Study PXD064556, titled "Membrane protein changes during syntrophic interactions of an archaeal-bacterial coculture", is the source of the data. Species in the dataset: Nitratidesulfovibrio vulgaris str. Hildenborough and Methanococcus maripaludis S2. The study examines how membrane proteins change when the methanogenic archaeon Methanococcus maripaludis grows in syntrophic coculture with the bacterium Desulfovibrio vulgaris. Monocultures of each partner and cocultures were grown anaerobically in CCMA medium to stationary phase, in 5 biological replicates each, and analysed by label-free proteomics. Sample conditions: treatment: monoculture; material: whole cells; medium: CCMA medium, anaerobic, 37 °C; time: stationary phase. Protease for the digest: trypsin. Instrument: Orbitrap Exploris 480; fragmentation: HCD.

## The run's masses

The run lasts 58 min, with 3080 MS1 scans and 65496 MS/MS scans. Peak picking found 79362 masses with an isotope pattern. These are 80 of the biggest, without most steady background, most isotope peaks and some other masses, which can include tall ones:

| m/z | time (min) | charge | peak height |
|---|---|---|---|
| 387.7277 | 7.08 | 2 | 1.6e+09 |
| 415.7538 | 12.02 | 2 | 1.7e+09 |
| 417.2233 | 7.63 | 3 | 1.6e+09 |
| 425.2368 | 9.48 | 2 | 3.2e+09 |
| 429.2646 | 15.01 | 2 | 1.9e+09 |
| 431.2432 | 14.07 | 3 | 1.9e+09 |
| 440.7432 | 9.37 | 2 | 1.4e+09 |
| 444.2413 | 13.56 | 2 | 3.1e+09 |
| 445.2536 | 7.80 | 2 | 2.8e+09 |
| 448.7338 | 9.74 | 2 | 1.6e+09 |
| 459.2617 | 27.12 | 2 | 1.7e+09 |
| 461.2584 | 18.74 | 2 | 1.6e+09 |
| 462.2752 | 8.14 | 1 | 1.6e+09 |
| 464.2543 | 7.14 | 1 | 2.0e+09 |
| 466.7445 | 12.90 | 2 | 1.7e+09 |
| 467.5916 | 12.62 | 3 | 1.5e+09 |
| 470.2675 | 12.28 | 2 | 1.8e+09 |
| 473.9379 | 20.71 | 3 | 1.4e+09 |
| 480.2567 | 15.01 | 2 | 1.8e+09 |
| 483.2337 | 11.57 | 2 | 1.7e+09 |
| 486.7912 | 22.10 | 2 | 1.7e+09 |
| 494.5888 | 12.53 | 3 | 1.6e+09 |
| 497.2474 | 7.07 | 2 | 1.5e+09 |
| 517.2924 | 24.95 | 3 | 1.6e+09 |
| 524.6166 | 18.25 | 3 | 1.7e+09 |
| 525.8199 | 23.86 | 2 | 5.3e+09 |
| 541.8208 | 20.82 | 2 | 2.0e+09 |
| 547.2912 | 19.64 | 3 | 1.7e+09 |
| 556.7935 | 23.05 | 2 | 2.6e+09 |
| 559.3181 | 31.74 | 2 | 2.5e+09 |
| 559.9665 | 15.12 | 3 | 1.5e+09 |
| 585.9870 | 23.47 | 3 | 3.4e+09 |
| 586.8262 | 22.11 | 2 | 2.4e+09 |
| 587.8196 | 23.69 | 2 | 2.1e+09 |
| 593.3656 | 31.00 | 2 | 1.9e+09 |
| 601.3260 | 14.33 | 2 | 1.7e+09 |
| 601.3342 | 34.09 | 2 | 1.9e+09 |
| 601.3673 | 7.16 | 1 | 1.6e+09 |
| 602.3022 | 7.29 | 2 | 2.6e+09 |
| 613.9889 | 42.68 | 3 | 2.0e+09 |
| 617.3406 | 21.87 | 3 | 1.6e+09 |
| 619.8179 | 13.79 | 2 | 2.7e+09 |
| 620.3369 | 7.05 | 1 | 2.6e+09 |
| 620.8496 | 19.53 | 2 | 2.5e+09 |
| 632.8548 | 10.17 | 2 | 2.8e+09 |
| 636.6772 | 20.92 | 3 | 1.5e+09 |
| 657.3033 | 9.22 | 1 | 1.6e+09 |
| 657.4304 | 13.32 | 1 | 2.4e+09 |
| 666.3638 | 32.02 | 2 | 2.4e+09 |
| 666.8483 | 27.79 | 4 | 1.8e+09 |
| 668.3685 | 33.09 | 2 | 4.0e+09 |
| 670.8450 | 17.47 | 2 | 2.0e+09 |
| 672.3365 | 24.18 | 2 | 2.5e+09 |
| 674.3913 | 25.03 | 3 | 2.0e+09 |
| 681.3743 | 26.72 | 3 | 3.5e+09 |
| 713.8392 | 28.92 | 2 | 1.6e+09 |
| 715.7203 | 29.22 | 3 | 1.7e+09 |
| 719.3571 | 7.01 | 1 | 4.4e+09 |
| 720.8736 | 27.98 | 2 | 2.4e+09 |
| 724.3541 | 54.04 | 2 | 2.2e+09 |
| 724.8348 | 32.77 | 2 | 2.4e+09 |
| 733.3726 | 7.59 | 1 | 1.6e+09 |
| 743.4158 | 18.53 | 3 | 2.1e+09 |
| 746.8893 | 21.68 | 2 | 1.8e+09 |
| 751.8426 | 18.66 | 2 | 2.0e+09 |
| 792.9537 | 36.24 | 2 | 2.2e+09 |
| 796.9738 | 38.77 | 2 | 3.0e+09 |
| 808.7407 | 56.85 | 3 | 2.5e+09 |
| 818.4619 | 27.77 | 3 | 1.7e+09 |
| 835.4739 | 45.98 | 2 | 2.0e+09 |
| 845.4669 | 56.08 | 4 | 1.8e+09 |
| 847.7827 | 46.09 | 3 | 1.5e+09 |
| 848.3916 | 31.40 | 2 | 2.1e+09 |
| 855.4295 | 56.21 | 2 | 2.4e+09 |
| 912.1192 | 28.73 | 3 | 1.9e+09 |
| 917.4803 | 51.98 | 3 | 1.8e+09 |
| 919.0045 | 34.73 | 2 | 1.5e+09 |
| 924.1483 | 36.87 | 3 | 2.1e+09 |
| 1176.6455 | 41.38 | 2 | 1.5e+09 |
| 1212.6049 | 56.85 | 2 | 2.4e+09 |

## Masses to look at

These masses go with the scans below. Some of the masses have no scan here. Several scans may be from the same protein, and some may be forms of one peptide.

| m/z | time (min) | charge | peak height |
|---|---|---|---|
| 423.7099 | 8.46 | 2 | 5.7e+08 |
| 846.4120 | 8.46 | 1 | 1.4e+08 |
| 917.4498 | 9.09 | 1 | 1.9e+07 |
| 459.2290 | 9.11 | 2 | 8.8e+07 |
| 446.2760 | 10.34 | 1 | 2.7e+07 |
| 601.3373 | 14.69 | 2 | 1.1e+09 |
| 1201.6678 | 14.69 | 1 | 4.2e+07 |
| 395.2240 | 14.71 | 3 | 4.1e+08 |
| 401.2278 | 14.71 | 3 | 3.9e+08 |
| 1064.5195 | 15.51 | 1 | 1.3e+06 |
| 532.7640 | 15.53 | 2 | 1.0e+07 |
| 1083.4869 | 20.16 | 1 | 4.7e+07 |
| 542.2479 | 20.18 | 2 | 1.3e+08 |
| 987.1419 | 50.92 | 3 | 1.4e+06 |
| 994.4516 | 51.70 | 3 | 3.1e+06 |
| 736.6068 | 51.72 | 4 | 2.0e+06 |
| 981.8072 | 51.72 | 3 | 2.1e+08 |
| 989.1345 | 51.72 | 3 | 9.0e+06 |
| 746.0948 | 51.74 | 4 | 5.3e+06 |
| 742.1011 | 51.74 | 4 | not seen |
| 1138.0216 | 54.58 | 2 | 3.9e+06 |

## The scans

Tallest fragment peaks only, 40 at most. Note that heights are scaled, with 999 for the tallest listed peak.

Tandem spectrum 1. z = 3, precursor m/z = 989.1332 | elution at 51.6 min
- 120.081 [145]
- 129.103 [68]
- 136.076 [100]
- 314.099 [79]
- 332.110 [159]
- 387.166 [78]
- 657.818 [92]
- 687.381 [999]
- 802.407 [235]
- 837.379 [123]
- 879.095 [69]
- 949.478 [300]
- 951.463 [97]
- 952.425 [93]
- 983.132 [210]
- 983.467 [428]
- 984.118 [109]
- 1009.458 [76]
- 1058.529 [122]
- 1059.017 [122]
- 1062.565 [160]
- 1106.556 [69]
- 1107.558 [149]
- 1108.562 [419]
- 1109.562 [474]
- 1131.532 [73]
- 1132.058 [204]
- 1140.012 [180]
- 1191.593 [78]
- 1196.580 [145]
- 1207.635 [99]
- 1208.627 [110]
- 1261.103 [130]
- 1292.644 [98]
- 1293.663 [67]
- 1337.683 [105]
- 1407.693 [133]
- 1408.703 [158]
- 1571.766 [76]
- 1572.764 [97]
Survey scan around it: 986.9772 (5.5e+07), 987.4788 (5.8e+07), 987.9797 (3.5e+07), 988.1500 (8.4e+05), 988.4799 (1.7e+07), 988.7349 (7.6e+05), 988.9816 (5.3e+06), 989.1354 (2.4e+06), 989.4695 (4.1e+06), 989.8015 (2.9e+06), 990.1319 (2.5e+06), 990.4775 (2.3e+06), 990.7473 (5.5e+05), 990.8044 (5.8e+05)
Peptide call: ESDLEEFSKNILMDTELFDPATSGVR with a sodium ion in place of a proton (+21.982 Da) (unlocalised)
Certainty: 0.20
Other candidates: ESDLEEFSKNLLMDTELFDPATSGVR plus a sodium ion in place of a proton (+21.982 Da), site not determined [0.20]
I/L variants: identical fragment masses.
Peak identities (top candidate): y(7) 687.381, y(8) 802.407, y(9) 949.478, y(10) 1062.565, y(11) 1191.593, y(12) 1292.644, y(19)++ 1058.529, y(20)++ 1132.058, y(21)++ 1196.580, y(22)++ 1261.103, b(3) 332.110, b(14)++ 837.379, b(16)++ 952.425, b(19)++ 1140.012, b(3)-H2O 314.099, precursor-H2O+++ 983.132, precursor-NH3+++ 983.467, F immonium 120.081

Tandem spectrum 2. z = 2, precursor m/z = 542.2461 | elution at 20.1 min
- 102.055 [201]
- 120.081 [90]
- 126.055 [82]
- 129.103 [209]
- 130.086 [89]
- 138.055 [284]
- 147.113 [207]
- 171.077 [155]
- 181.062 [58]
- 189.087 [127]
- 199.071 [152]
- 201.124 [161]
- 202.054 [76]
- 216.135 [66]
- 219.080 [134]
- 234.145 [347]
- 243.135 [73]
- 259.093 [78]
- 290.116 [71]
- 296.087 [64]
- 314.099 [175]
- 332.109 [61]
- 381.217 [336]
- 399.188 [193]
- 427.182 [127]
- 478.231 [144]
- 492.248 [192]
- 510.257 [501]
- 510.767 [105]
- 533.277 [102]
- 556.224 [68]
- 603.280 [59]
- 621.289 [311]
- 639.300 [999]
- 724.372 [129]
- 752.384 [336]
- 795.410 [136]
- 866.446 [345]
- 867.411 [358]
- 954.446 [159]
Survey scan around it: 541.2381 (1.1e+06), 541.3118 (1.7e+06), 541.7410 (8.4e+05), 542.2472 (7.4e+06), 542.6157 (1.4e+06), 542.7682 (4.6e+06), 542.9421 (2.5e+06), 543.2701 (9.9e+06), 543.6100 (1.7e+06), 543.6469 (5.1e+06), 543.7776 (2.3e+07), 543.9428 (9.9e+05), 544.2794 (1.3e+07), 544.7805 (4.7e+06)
Peptide call: ESDLEEFSK
Certainty: 0.99
Peak identities: y(1) 147.113, y(2) 234.145, y(3) 381.217, y(4) 510.257, y(5) 639.300, y(6) 752.384, y(7) 867.411, y(8) 954.446, b(3) 332.109, y(1)-H2O 129.103, y(1)-NH3 130.086, y(2)-H2O 216.135, y(4)-H2O 492.248, y(5)-H2O 621.289, b(2)-H2O 199.071, b(3)-H2O 314.099, b(4)-H2O 427.182, b(5)-H2O 556.224, a(1) 102.055, a(2) 189.087, internal-LE 243.135, internal-EE 259.093, F immonium 120.081

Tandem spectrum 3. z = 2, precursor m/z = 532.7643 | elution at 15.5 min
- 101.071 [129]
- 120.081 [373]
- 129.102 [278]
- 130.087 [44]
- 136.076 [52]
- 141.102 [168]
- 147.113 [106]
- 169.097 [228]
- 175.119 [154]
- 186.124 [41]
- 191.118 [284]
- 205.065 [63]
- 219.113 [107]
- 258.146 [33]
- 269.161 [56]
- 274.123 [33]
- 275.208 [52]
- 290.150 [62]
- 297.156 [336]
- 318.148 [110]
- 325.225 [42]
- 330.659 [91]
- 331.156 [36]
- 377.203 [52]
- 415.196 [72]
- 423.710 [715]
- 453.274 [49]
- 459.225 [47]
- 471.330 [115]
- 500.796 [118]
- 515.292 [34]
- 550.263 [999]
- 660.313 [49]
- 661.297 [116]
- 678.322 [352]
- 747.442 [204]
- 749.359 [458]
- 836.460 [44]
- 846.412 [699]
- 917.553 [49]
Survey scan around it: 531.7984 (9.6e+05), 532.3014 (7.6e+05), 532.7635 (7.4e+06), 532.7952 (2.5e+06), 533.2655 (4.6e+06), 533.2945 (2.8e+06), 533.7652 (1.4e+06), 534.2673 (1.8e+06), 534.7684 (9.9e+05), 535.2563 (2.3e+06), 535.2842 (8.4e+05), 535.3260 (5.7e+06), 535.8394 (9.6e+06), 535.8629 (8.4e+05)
Peptide call: FAPAQPYDR
Certainty: 0.99
Peak identities: y(1) 175.119, y(2) 290.150, y(4) 550.263, y(5) 678.322, y(6) 749.359, y(7) 846.412, y(7)++ 423.710, y(8)++ 459.225, b(2) 219.113, y(5)-H2O 660.313, y(5)-NH3 661.297, y(5)-H2O++ 330.659, y(7)-NH3++ 415.196, a(2) 191.118, internal-AP-CO 141.102, internal-AP 169.097, internal-PAQ 297.156, Q immonium 101.071, F immonium 120.081, Y immonium 136.076

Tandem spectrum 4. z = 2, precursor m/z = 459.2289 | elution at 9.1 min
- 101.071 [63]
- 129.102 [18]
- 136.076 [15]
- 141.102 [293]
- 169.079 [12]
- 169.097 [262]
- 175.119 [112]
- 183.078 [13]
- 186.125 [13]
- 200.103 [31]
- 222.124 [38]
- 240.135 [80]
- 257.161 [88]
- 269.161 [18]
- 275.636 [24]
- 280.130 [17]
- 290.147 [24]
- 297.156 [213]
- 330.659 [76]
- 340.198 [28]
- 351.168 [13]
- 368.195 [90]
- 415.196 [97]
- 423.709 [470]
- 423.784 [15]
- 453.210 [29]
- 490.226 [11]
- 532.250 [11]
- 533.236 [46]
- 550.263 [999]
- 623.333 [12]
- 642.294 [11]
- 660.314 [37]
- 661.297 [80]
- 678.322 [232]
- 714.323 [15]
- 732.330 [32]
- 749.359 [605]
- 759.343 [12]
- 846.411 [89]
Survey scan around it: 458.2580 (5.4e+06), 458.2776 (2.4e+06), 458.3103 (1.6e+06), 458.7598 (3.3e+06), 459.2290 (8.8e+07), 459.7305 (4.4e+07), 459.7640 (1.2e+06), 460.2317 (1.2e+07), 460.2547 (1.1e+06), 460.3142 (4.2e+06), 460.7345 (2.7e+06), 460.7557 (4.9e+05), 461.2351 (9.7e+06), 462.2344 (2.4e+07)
Compared with scan 3, this peptide measures about 147.07 Da lighter. The peaks in common include that scan's y(1), y(2), y(4), y(5), y(6), y(7) and y(7)++.
Peptide call: APAQPYDR
Certainty: 0.99
Peak identities: y(1) 175.119, y(2) 290.147, y(3) 453.210, y(4) 550.263, y(4)++ 275.636, y(5) 678.322, y(6) 749.359, y(7) 846.411, y(7)++ 423.709, b(2) 169.097, b(3) 240.135, b(4) 368.195, y(4)-H2O 532.250, y(4)-NH3 533.236, y(5)-H2O 660.314, y(5)-NH3 661.297, y(5)-H2O++ 330.659, y(6)-NH3 732.330, y(7)-NH3++ 415.196, b(3)-H2O 222.124, b(4)-NH3 351.168, a(2) 141.102, a(4) 340.198, internal-AQ 200.103, internal-PAQ 297.156, Q immonium 101.071, Y immonium 136.076

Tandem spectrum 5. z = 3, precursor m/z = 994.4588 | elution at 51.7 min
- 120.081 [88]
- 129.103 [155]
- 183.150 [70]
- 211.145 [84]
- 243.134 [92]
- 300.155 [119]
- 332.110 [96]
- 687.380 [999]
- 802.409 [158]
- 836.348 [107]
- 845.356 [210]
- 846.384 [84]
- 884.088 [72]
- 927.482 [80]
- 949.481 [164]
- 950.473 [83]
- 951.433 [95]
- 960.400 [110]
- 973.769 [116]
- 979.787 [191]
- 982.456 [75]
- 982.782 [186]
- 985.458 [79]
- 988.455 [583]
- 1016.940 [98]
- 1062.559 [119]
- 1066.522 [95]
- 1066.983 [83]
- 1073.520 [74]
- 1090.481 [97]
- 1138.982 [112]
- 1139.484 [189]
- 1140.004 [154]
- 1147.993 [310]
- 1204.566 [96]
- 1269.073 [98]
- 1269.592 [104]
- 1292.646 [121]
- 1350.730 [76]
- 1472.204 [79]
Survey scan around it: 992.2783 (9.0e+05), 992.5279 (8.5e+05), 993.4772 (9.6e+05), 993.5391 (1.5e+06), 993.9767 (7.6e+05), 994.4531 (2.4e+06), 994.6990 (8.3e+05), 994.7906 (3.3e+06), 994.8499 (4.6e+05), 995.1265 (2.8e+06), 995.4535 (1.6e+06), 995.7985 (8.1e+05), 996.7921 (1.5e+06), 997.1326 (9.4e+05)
Peptide call: ESDLEEFSKNILMDTELFDPATSGVR, carrying a potassium ion in place of a proton (+37.956 Da) at an undetermined site
Certainty: 0.20
Other candidates: ESDLEEFSKNLLMDTELFDPATSGVR plus a potassium ion in place of a proton (+37.956 Da), site not determined [0.20]
I/L variants: identical fragment masses.
Peak identities (top candidate): y(7) 687.380, y(8) 802.409, y(9) 949.481, y(10) 1062.559, y(12) 1292.646, y(21)++ 1204.566, y(22)++ 1269.073, y(23)+++ 884.088, b(3) 332.110, b(14)++ 845.356, b(16)++ 960.400, b(17)++ 1016.940, b(18)++ 1090.481, b(19)++ 1147.993, b(14)-H2O++ 836.348, b(19)-H2O++ 1138.982, b(19)-NH3++ 1139.484, precursor-H2O+++ 988.455, internal-LE 243.134, F immonium 120.081

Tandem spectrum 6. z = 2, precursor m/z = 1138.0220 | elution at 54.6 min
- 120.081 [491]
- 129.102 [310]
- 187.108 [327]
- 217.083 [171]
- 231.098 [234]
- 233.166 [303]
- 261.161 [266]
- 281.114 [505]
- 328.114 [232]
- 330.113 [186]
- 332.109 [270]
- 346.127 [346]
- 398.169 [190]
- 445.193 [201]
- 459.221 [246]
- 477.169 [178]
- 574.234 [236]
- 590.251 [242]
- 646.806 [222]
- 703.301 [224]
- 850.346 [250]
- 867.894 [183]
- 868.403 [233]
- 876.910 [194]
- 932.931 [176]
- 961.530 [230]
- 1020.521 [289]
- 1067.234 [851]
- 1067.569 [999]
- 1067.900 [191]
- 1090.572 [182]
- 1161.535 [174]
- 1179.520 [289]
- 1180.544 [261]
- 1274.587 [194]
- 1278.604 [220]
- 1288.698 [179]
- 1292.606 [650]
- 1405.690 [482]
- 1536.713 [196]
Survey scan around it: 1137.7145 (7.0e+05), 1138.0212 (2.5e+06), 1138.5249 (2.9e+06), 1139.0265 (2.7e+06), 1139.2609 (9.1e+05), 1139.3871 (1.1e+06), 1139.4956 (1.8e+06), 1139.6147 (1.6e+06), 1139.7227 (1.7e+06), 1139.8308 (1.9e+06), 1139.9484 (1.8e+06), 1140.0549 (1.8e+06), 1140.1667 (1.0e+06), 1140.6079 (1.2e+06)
Peptide call: ESDLEEFSKNILMDTELFD
Certainty: 0.50
Other candidates: ESDLEEFSKNLLMDTELFD [0.50]
I/L variants: identical fragment masses.
Peak identities (top candidate): y(2) 281.114, b(2) 217.083, b(3) 332.109, b(4) 445.193, b(5) 574.234, b(7) 850.346, b(10) 1179.520, b(11) 1292.606, b(11)++ 646.806, b(12) 1405.690, b(13) 1536.713, b(15)++ 876.910, b(11)-H2O 1274.587, b(15)-H2O++ 867.894, b(15)-NH3++ 868.403, internal-TE 231.098, internal-LF-CO 233.166, internal-LF 261.161, internal-DTE-H2O 328.114, internal-DTE 346.127, internal-MDTE 477.169, F immonium 120.081

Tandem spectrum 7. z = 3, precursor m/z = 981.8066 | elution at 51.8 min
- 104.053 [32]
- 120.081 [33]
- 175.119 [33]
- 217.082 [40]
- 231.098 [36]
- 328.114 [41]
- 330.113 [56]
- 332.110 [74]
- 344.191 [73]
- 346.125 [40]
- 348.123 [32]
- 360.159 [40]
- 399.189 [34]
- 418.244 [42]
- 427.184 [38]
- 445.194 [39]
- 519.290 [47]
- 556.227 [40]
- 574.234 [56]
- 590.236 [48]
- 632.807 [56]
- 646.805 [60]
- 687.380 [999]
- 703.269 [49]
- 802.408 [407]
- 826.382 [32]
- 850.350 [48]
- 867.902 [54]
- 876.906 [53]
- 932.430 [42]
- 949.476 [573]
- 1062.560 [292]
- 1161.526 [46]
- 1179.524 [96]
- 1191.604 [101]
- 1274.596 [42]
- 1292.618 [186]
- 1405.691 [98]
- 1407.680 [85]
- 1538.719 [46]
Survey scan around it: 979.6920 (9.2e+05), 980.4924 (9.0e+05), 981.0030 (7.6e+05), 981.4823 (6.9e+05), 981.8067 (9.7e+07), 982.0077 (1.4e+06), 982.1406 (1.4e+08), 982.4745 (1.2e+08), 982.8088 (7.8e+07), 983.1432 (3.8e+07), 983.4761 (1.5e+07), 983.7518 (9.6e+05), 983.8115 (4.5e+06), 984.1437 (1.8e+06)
Peptide call: ESDLEEFSKNILMDTELFDPATSGVR
Certainty: 0.50
Other candidates: ESDLEEFSKNLLMDTELFDPATSGVR [0.50]
I/L variants: identical fragment masses.
Peak identities (top candidate): y(1) 175.119, y(4) 418.244, y(5) 519.290, y(7) 687.380, y(7)++ 344.191, y(8) 802.408, y(9) 949.476, y(10) 1062.560, y(11) 1191.604, y(13) 1407.680, y(14) 1538.719, b(2) 217.082, b(3) 332.110, b(4) 445.194, b(5) 574.234, b(7) 850.350, b(10) 1179.524, b(11)++ 646.805, b(12) 1405.691, b(14)++ 826.382, b(15)++ 876.906, b(4)-H2O 427.184, b(5)-H2O 556.227, b(11)-H2O 1274.596, b(15)-H2O++ 867.902, internal-TE 231.098, internal-DTE-H2O 328.114, internal-MDT-H2O 330.113, internal-DTE 346.125, internal-MDT 348.123, internal-LMD 360.159, M immonium 104.053, F immonium 120.081

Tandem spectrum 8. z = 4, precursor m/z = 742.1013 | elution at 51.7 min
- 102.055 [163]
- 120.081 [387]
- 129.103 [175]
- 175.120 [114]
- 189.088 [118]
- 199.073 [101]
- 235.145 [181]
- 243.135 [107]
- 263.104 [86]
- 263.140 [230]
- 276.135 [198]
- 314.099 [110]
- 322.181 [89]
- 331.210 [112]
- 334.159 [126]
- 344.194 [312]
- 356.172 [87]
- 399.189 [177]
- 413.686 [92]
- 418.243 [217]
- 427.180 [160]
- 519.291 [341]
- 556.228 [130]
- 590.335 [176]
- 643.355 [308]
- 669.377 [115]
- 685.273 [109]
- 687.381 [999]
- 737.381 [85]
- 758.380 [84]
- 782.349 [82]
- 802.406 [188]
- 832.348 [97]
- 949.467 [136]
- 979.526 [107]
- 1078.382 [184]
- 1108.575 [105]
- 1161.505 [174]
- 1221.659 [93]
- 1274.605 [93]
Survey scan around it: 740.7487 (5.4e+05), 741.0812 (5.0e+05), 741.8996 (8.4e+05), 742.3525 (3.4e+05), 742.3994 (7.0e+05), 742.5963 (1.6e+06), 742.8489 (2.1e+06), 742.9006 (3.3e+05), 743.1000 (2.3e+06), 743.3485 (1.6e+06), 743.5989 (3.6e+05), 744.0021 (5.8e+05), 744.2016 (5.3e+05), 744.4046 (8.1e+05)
Peptide call: ESDLEEFSKNILMDTELFDPATSGVR plus a sodium ion in place of a proton (+21.982 Da), site not determined
Certainty: 0.20
Other candidates: ESDLEEFSKNLLMDTELFDPATSGVR + a sodium ion in place of a proton (+21.982 Da) (site open) [0.20]
I/L variants: identical fragment masses.
Peak identities (top candidate): y(1) 175.120, y(3) 331.210, y(4) 418.243, y(5) 519.291, y(6) 590.335, y(7) 687.381, y(7)++ 344.194, y(8) 802.406, y(9) 949.467, y(7)-H2O 669.377, b(2)-H2O 199.073, b(3)-H2O 314.099, b(4)-H2O 427.180, b(5)-H2O 556.228, b(6)-H2O 685.273, b(7)-H2O 832.348, b(10)-H2O 1161.505, b(11)-H2O 1274.605, a(1) 102.055, a(2) 189.088, internal-LE 243.135, internal-FD 263.104, F immonium 120.081

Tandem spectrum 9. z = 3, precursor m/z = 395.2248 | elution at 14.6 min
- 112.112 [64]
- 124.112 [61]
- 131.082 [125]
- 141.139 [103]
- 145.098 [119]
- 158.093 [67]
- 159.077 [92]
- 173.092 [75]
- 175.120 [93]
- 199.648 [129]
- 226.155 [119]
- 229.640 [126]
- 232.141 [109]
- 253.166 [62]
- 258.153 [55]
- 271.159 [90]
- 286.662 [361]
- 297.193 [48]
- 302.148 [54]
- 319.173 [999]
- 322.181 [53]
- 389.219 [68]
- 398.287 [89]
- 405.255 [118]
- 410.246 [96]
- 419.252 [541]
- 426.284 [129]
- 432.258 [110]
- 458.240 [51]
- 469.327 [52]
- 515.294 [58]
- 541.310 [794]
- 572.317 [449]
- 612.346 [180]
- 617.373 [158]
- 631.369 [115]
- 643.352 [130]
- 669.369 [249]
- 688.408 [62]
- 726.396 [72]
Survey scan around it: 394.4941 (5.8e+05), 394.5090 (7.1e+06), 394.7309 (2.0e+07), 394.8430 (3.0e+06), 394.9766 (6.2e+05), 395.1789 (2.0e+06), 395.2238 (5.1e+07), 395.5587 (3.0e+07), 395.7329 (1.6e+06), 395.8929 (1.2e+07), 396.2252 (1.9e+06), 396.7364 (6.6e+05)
Peptide call: LRGVDAGT(-18.01)LSGR
Certainty: 0.90
Peak identities: y(1) 175.120, y(2) 232.141, y(3) 319.173, y(4) 432.258, y(5) 515.294, y(5)++ 258.153, y(6) 572.317, y(6)++ 286.662, y(7) 643.352, y(7)++ 322.181, b(4) 426.284, b(5) 541.310, b(5)++ 271.159, b(6) 612.346, b(7) 669.369, y(1)-NH3 158.093, y(3)-NH3 302.148, b(2)-NH3 253.166, a(4) 398.287, precursor-H2O+++ 389.219

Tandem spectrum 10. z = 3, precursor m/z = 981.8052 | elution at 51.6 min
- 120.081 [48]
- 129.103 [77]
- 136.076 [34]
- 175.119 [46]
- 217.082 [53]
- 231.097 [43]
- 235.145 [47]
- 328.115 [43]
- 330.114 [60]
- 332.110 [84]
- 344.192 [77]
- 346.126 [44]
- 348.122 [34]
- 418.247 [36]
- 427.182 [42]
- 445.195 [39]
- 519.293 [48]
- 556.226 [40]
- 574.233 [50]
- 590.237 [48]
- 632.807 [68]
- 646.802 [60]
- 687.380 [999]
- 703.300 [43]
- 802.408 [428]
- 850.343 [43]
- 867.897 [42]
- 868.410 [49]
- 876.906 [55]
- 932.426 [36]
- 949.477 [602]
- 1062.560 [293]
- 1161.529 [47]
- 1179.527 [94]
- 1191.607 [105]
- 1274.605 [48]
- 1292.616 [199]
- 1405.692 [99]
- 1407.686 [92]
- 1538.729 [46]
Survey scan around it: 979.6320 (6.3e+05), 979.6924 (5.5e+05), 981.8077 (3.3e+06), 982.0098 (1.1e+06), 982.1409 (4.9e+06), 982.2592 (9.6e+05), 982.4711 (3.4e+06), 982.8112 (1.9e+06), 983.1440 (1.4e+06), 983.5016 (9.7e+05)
Peptide call: ESDLEEFSKNILMDTELFDPATSGVR
Certainty: 0.50
Other candidates: ESDLEEFSKNLLMDTELFDPATSGVR [0.50]
I/L variants: identical fragment masses.
Peak identities (top candidate): y(1) 175.119, y(4) 418.247, y(5) 519.293, y(7) 687.380, y(7)++ 344.192, y(8) 802.408, y(9) 949.477, y(10) 1062.560, y(11) 1191.607, y(13) 1407.686, y(14) 1538.729, b(2) 217.082, b(3) 332.110, b(4) 445.195, b(5) 574.233, b(7) 850.343, b(10) 1179.527, b(11) 1292.616, b(11)++ 646.802, b(12) 1405.692, b(15)++ 876.906, b(4)-H2O 427.182, b(5)-H2O 556.226, b(11)-H2O 1274.605, b(15)-H2O++ 867.897, b(16)-H2O++ 932.426, internal-TE 231.097, internal-DTE-H2O 328.115, internal-MDT-H2O 330.114, internal-DTE 346.126, internal-MDT 348.122, F immonium 120.081

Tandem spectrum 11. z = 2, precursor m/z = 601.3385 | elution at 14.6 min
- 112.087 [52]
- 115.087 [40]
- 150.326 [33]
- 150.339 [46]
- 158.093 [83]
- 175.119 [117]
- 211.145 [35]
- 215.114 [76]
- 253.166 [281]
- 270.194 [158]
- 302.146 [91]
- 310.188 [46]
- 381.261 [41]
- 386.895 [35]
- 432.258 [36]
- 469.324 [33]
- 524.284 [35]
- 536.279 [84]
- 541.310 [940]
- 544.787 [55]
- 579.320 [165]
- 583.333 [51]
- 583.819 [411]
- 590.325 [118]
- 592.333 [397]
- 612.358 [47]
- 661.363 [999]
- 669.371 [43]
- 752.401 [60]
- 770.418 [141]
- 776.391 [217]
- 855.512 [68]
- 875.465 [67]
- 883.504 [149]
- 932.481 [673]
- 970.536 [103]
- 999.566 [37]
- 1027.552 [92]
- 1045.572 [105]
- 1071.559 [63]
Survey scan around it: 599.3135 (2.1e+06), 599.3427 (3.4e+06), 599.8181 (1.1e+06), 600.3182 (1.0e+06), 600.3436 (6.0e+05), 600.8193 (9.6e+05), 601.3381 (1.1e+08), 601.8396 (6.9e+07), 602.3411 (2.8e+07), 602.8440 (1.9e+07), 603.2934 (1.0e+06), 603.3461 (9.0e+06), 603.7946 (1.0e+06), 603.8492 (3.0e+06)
Compared with scan 9, the neutral mass is about 18.01 Da heavier. The peaks in common include that scan's b(5), b(7), y(1) and y(4). Moved by the same mass: scan 9's y(6) to 590.325, y(7) to 661.363.
Peptide call: LRGVDAGTLSGR
Certainty: 0.99
Peak identities: y(1) 175.119, y(4) 432.258, y(6) 590.325, y(7) 661.363, y(8) 776.391, y(9) 875.465, y(10) 932.481, b(2) 270.194, b(5) 541.310, b(7) 669.371, b(8) 770.418, b(9) 883.504, b(10) 970.536, b(11) 1027.552, y(1)-NH3 158.093, y(2)-NH3 215.114, y(3)-NH3 302.146, y(11)-NH3 1071.559, y(11)-NH3++ 536.279, b(2)-NH3 253.166, b(3)-NH3 310.188, b(5)-NH3 524.284, b(8)-H2O 752.401, a(9) 855.512, a(11) 999.566, precursor-H2O++ 592.333, R-NH3 immonium 112.087

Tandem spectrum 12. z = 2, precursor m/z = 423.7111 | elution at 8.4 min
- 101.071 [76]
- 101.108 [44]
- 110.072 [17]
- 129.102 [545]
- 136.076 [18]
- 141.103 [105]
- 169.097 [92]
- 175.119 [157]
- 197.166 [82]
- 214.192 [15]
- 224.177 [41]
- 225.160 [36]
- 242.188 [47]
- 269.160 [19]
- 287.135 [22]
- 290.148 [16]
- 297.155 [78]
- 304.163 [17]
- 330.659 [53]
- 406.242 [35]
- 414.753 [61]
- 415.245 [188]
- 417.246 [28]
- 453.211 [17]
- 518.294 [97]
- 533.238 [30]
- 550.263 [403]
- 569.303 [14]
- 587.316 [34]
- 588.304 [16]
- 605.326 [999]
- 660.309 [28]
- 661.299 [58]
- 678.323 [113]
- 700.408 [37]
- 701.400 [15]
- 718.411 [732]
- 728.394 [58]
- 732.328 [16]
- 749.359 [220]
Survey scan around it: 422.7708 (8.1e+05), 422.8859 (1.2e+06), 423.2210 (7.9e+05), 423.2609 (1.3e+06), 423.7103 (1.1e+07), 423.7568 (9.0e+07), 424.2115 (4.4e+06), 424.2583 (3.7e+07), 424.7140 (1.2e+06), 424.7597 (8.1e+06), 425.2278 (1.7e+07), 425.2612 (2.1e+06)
Against scan 4, the neutral mass is about 71.04 Da lighter. The peaks in common include scan 4's y(1), y(2), y(3), y(4), y(5) and y(6). Moved by the same mass: that scan's b(3) to 169.097 (b(2) here), b(4) to 297.155 (b(3) here).
Peptide call: PAQPYDR
Certainty: 0.99
Peak identities: y(1) 175.119, y(2) 290.148, y(3) 453.211, y(4) 550.263, y(5) 678.323, y(6) 749.359, b(2) 169.097, b(3) 297.155, y(4)-NH3 533.238, y(5)-H2O 660.309, y(5)-NH3 661.299, y(5)-H2O++ 330.659, y(6)-NH3 732.328, a(2) 141.103, a(3) 269.160, Q immonium 101.071, Y immonium 136.076

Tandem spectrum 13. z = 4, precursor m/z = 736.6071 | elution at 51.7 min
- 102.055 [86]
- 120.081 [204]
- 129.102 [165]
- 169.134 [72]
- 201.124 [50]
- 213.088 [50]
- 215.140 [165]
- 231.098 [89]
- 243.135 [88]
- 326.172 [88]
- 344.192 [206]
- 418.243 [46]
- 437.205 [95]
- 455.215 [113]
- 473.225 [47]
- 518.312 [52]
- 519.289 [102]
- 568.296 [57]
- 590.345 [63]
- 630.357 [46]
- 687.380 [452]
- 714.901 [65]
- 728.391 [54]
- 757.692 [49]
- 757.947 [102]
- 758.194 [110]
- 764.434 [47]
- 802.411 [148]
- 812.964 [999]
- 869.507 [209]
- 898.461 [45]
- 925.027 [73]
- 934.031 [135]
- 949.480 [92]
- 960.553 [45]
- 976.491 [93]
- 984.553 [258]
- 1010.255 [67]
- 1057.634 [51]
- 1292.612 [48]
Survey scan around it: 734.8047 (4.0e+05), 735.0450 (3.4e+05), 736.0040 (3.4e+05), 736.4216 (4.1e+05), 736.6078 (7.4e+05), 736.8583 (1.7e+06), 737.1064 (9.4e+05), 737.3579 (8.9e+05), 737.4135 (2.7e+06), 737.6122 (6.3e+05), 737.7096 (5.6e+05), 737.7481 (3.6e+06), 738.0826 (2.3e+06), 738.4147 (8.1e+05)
Peptide call: ESDLEEFSKNILMDTELFDPATSGVR
Certainty: 0.30
Other candidates: ESDLEEFSKNLLMDTELFDPATSGVR [0.30]
I/L variants: identical fragment masses.
Peak identities (top candidate): y(4) 418.243, y(5) 519.289, y(7) 687.380, y(7)++ 344.192, y(8) 802.411, y(9) 949.480, b(11) 1292.612, a(1) 102.055, F immonium 120.081

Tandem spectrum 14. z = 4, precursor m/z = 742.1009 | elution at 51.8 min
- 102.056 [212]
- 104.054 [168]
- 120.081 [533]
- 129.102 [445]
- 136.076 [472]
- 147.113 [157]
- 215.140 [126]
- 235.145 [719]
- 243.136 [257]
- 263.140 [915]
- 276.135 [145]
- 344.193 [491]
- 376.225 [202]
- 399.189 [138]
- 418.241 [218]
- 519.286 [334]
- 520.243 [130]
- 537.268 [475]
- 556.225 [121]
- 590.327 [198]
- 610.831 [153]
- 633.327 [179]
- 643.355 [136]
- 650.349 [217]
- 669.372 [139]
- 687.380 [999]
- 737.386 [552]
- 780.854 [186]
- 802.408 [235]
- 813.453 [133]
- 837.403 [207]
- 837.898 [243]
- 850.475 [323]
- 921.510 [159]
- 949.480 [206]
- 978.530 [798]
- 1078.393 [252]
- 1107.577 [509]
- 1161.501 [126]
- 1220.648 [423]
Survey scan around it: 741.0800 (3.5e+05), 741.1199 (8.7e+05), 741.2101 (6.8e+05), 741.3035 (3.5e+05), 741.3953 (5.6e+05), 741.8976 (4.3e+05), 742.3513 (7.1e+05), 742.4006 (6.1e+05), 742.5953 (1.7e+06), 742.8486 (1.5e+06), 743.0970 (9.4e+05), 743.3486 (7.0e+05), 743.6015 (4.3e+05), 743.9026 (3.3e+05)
Peptide call: ESDLEEFSKNILMDTELFDPATSGVR with a sodium ion in place of a proton (+21.982 Da) (unlocalised)
Certainty: 0.20
Other candidates: ESDLEEFSKNLLMDTELFDPATSGVR with a sodium ion in place of a proton (+21.982 Da) (unlocalised) [0.20]
I/L variants: identical fragment masses.
Peak identities (top candidate): y(4) 418.241, y(5) 519.286, y(6) 590.327, y(7) 687.380, y(7)++ 344.193, y(8) 802.408, y(9) 949.480, y(14)++ 780.854, y(15)++ 837.403, y(7)-H2O 669.372, b(5)-H2O 556.225, b(10)-H2O 1161.501, a(1) 102.056, M immonium 104.054, F immonium 120.081, y(15)++ iso1 837.898

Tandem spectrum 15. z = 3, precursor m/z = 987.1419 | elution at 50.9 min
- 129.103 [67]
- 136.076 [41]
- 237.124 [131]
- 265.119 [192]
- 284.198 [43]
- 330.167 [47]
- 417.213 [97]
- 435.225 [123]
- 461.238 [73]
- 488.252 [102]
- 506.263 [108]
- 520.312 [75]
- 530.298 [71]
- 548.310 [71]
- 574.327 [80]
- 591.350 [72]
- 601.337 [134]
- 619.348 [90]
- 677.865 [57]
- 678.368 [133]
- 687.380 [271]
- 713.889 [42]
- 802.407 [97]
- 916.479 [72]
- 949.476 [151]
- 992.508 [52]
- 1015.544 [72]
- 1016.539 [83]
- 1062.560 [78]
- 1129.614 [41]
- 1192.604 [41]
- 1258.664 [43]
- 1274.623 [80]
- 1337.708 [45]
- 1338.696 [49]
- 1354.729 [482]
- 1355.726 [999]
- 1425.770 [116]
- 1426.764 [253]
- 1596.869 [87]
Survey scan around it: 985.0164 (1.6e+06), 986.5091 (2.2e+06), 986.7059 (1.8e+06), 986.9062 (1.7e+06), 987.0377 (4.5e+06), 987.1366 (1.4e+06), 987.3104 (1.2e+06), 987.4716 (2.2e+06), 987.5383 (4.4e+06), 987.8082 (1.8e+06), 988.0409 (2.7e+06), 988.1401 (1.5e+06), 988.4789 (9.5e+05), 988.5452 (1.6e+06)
Peptide call: ESDLEEFSKNILM(+15.99)DTELFDPATSGVR
Certainty: 0.30
Other candidates: ESDLEEFSKNLLM(+15.99)DTELFDPATSGVR [0.30]
I/L variants: identical fragment masses.
Peak identities (top candidate): y(7) 687.380, y(8) 802.407, y(9) 949.476, y(10) 1062.560, y(12)-H2O 1274.623

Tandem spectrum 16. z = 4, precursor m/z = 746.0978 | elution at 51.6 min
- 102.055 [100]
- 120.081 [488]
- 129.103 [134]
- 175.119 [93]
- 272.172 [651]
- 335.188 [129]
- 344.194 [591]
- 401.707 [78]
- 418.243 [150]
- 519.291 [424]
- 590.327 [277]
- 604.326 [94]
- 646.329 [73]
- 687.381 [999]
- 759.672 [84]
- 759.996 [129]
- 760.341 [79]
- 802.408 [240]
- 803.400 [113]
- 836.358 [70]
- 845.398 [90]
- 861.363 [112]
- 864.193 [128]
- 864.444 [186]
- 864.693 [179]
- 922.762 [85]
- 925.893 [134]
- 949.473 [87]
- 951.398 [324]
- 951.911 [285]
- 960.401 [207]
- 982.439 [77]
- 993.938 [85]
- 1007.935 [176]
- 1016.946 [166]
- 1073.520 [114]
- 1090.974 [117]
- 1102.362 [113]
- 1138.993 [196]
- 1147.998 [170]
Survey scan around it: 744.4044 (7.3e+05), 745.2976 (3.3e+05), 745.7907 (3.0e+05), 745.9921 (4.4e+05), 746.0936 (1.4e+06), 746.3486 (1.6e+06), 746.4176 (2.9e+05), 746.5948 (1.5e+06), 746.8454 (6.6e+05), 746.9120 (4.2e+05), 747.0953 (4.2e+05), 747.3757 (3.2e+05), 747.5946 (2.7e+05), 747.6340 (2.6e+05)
Peptide call: ESDLEEFSKNILMDTELFDPATSGVR, carrying a potassium ion in place of a proton (+37.956 Da) at an undetermined site
Certainty: 0.20
Other candidates: ESDLEEFSKNLLMDTELFDPATSGVR + a potassium ion in place of a proton (+37.956 Da) (site open) [0.20]
I/L variants: identical fragment masses.
Peak identities (top candidate): y(1) 175.119, y(4) 418.243, y(5) 519.291, y(6) 590.327, y(7) 687.381, y(7)++ 344.194, y(8) 802.408, y(8)++ 401.707, y(9) 949.473, b(16)++ 960.401, b(17)++ 1016.946, b(19)++ 1147.998, y(7)-H2O++ 335.188, b(14)-H2O++ 836.358, b(16)-H2O++ 951.398, b(17)-H2O++ 1007.935, b(19)-H2O++ 1138.993, a(1) 102.055, F immonium 120.081

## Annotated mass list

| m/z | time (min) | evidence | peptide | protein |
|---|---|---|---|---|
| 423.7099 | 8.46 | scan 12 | PAQPYDR | mcrG |
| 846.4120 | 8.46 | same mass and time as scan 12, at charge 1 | PAQPYDR | mcrG |
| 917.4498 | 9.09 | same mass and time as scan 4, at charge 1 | APAQPYDR | mcrG |
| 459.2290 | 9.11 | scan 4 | APAQPYDR | mcrG |
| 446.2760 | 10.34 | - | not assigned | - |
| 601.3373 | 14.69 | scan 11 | LRGVDAGTLSGR | mcrG |
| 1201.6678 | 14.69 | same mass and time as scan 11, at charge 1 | LRGVDAGTLSGR | mcrG |
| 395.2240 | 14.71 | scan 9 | LRGVDAGT(-18.01)LSGR | mcrG |
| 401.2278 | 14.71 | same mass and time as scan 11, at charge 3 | LRGVDAGTLSGR | mcrG |
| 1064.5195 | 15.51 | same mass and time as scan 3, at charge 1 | FAPAQPYDR | mcrG |
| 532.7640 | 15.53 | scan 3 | FAPAQPYDR | mcrG |
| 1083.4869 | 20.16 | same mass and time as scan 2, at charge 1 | ESDLEEFSK | mcrG |
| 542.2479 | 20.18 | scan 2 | ESDLEEFSK | mcrG |
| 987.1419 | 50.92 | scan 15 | ESDLEEFSKNILM(+15.99)DTELFDPATSGVR (only a guess) | mcrG, if the peptide is right |
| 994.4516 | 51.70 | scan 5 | ESDLEEFSKNILMDTELFDPATSGVR plus a potassium ion in place of a proton (+37.956 Da), site not determined (only a guess) | mcrG, if the peptide is right |
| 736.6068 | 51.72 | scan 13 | ESDLEEFSKNILMDTELFDPATSGVR (only a guess) | mcrG, if the peptide is right |
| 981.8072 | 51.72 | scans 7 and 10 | ESDLEEFSKNILMDTELFDPATSGVR (I or L uncertain) | mcrG |
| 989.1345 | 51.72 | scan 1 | ESDLEEFSKNILMDTELFDPATSGVR, carrying a sodium ion in place of a proton (+21.982 Da) at an undetermined site (only a guess) | mcrG, if the peptide is right |
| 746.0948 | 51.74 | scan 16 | ESDLEEFSKNILMDTELFDPATSGVR with a potassium ion in place of a proton (+37.956 Da) (unlocalised) (only a guess) | mcrG, if the peptide is right |
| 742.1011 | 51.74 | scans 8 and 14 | ESDLEEFSKNILMDTELFDPATSGVR and a sodium ion in place of a proton (+21.982 Da), position not fixed by the fragments (only a guess) | mcrG, if the peptide is right |
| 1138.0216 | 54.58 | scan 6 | ESDLEEFSKNILMDTELFD (I or L uncertain) | mcrG |

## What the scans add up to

- Scans 2, 3, 4, 6, 7, 9, 10, 11 and 12: 7 peptides of Methyl-coenzyme M reductase subunit gamma (mcrG, Q6LWZ6). These scans cover residues 96-104, 112-123 and 130-155 of its 260 residues. Scans 1, 5, 8, 13, 14, 15 and 16 may belong here too.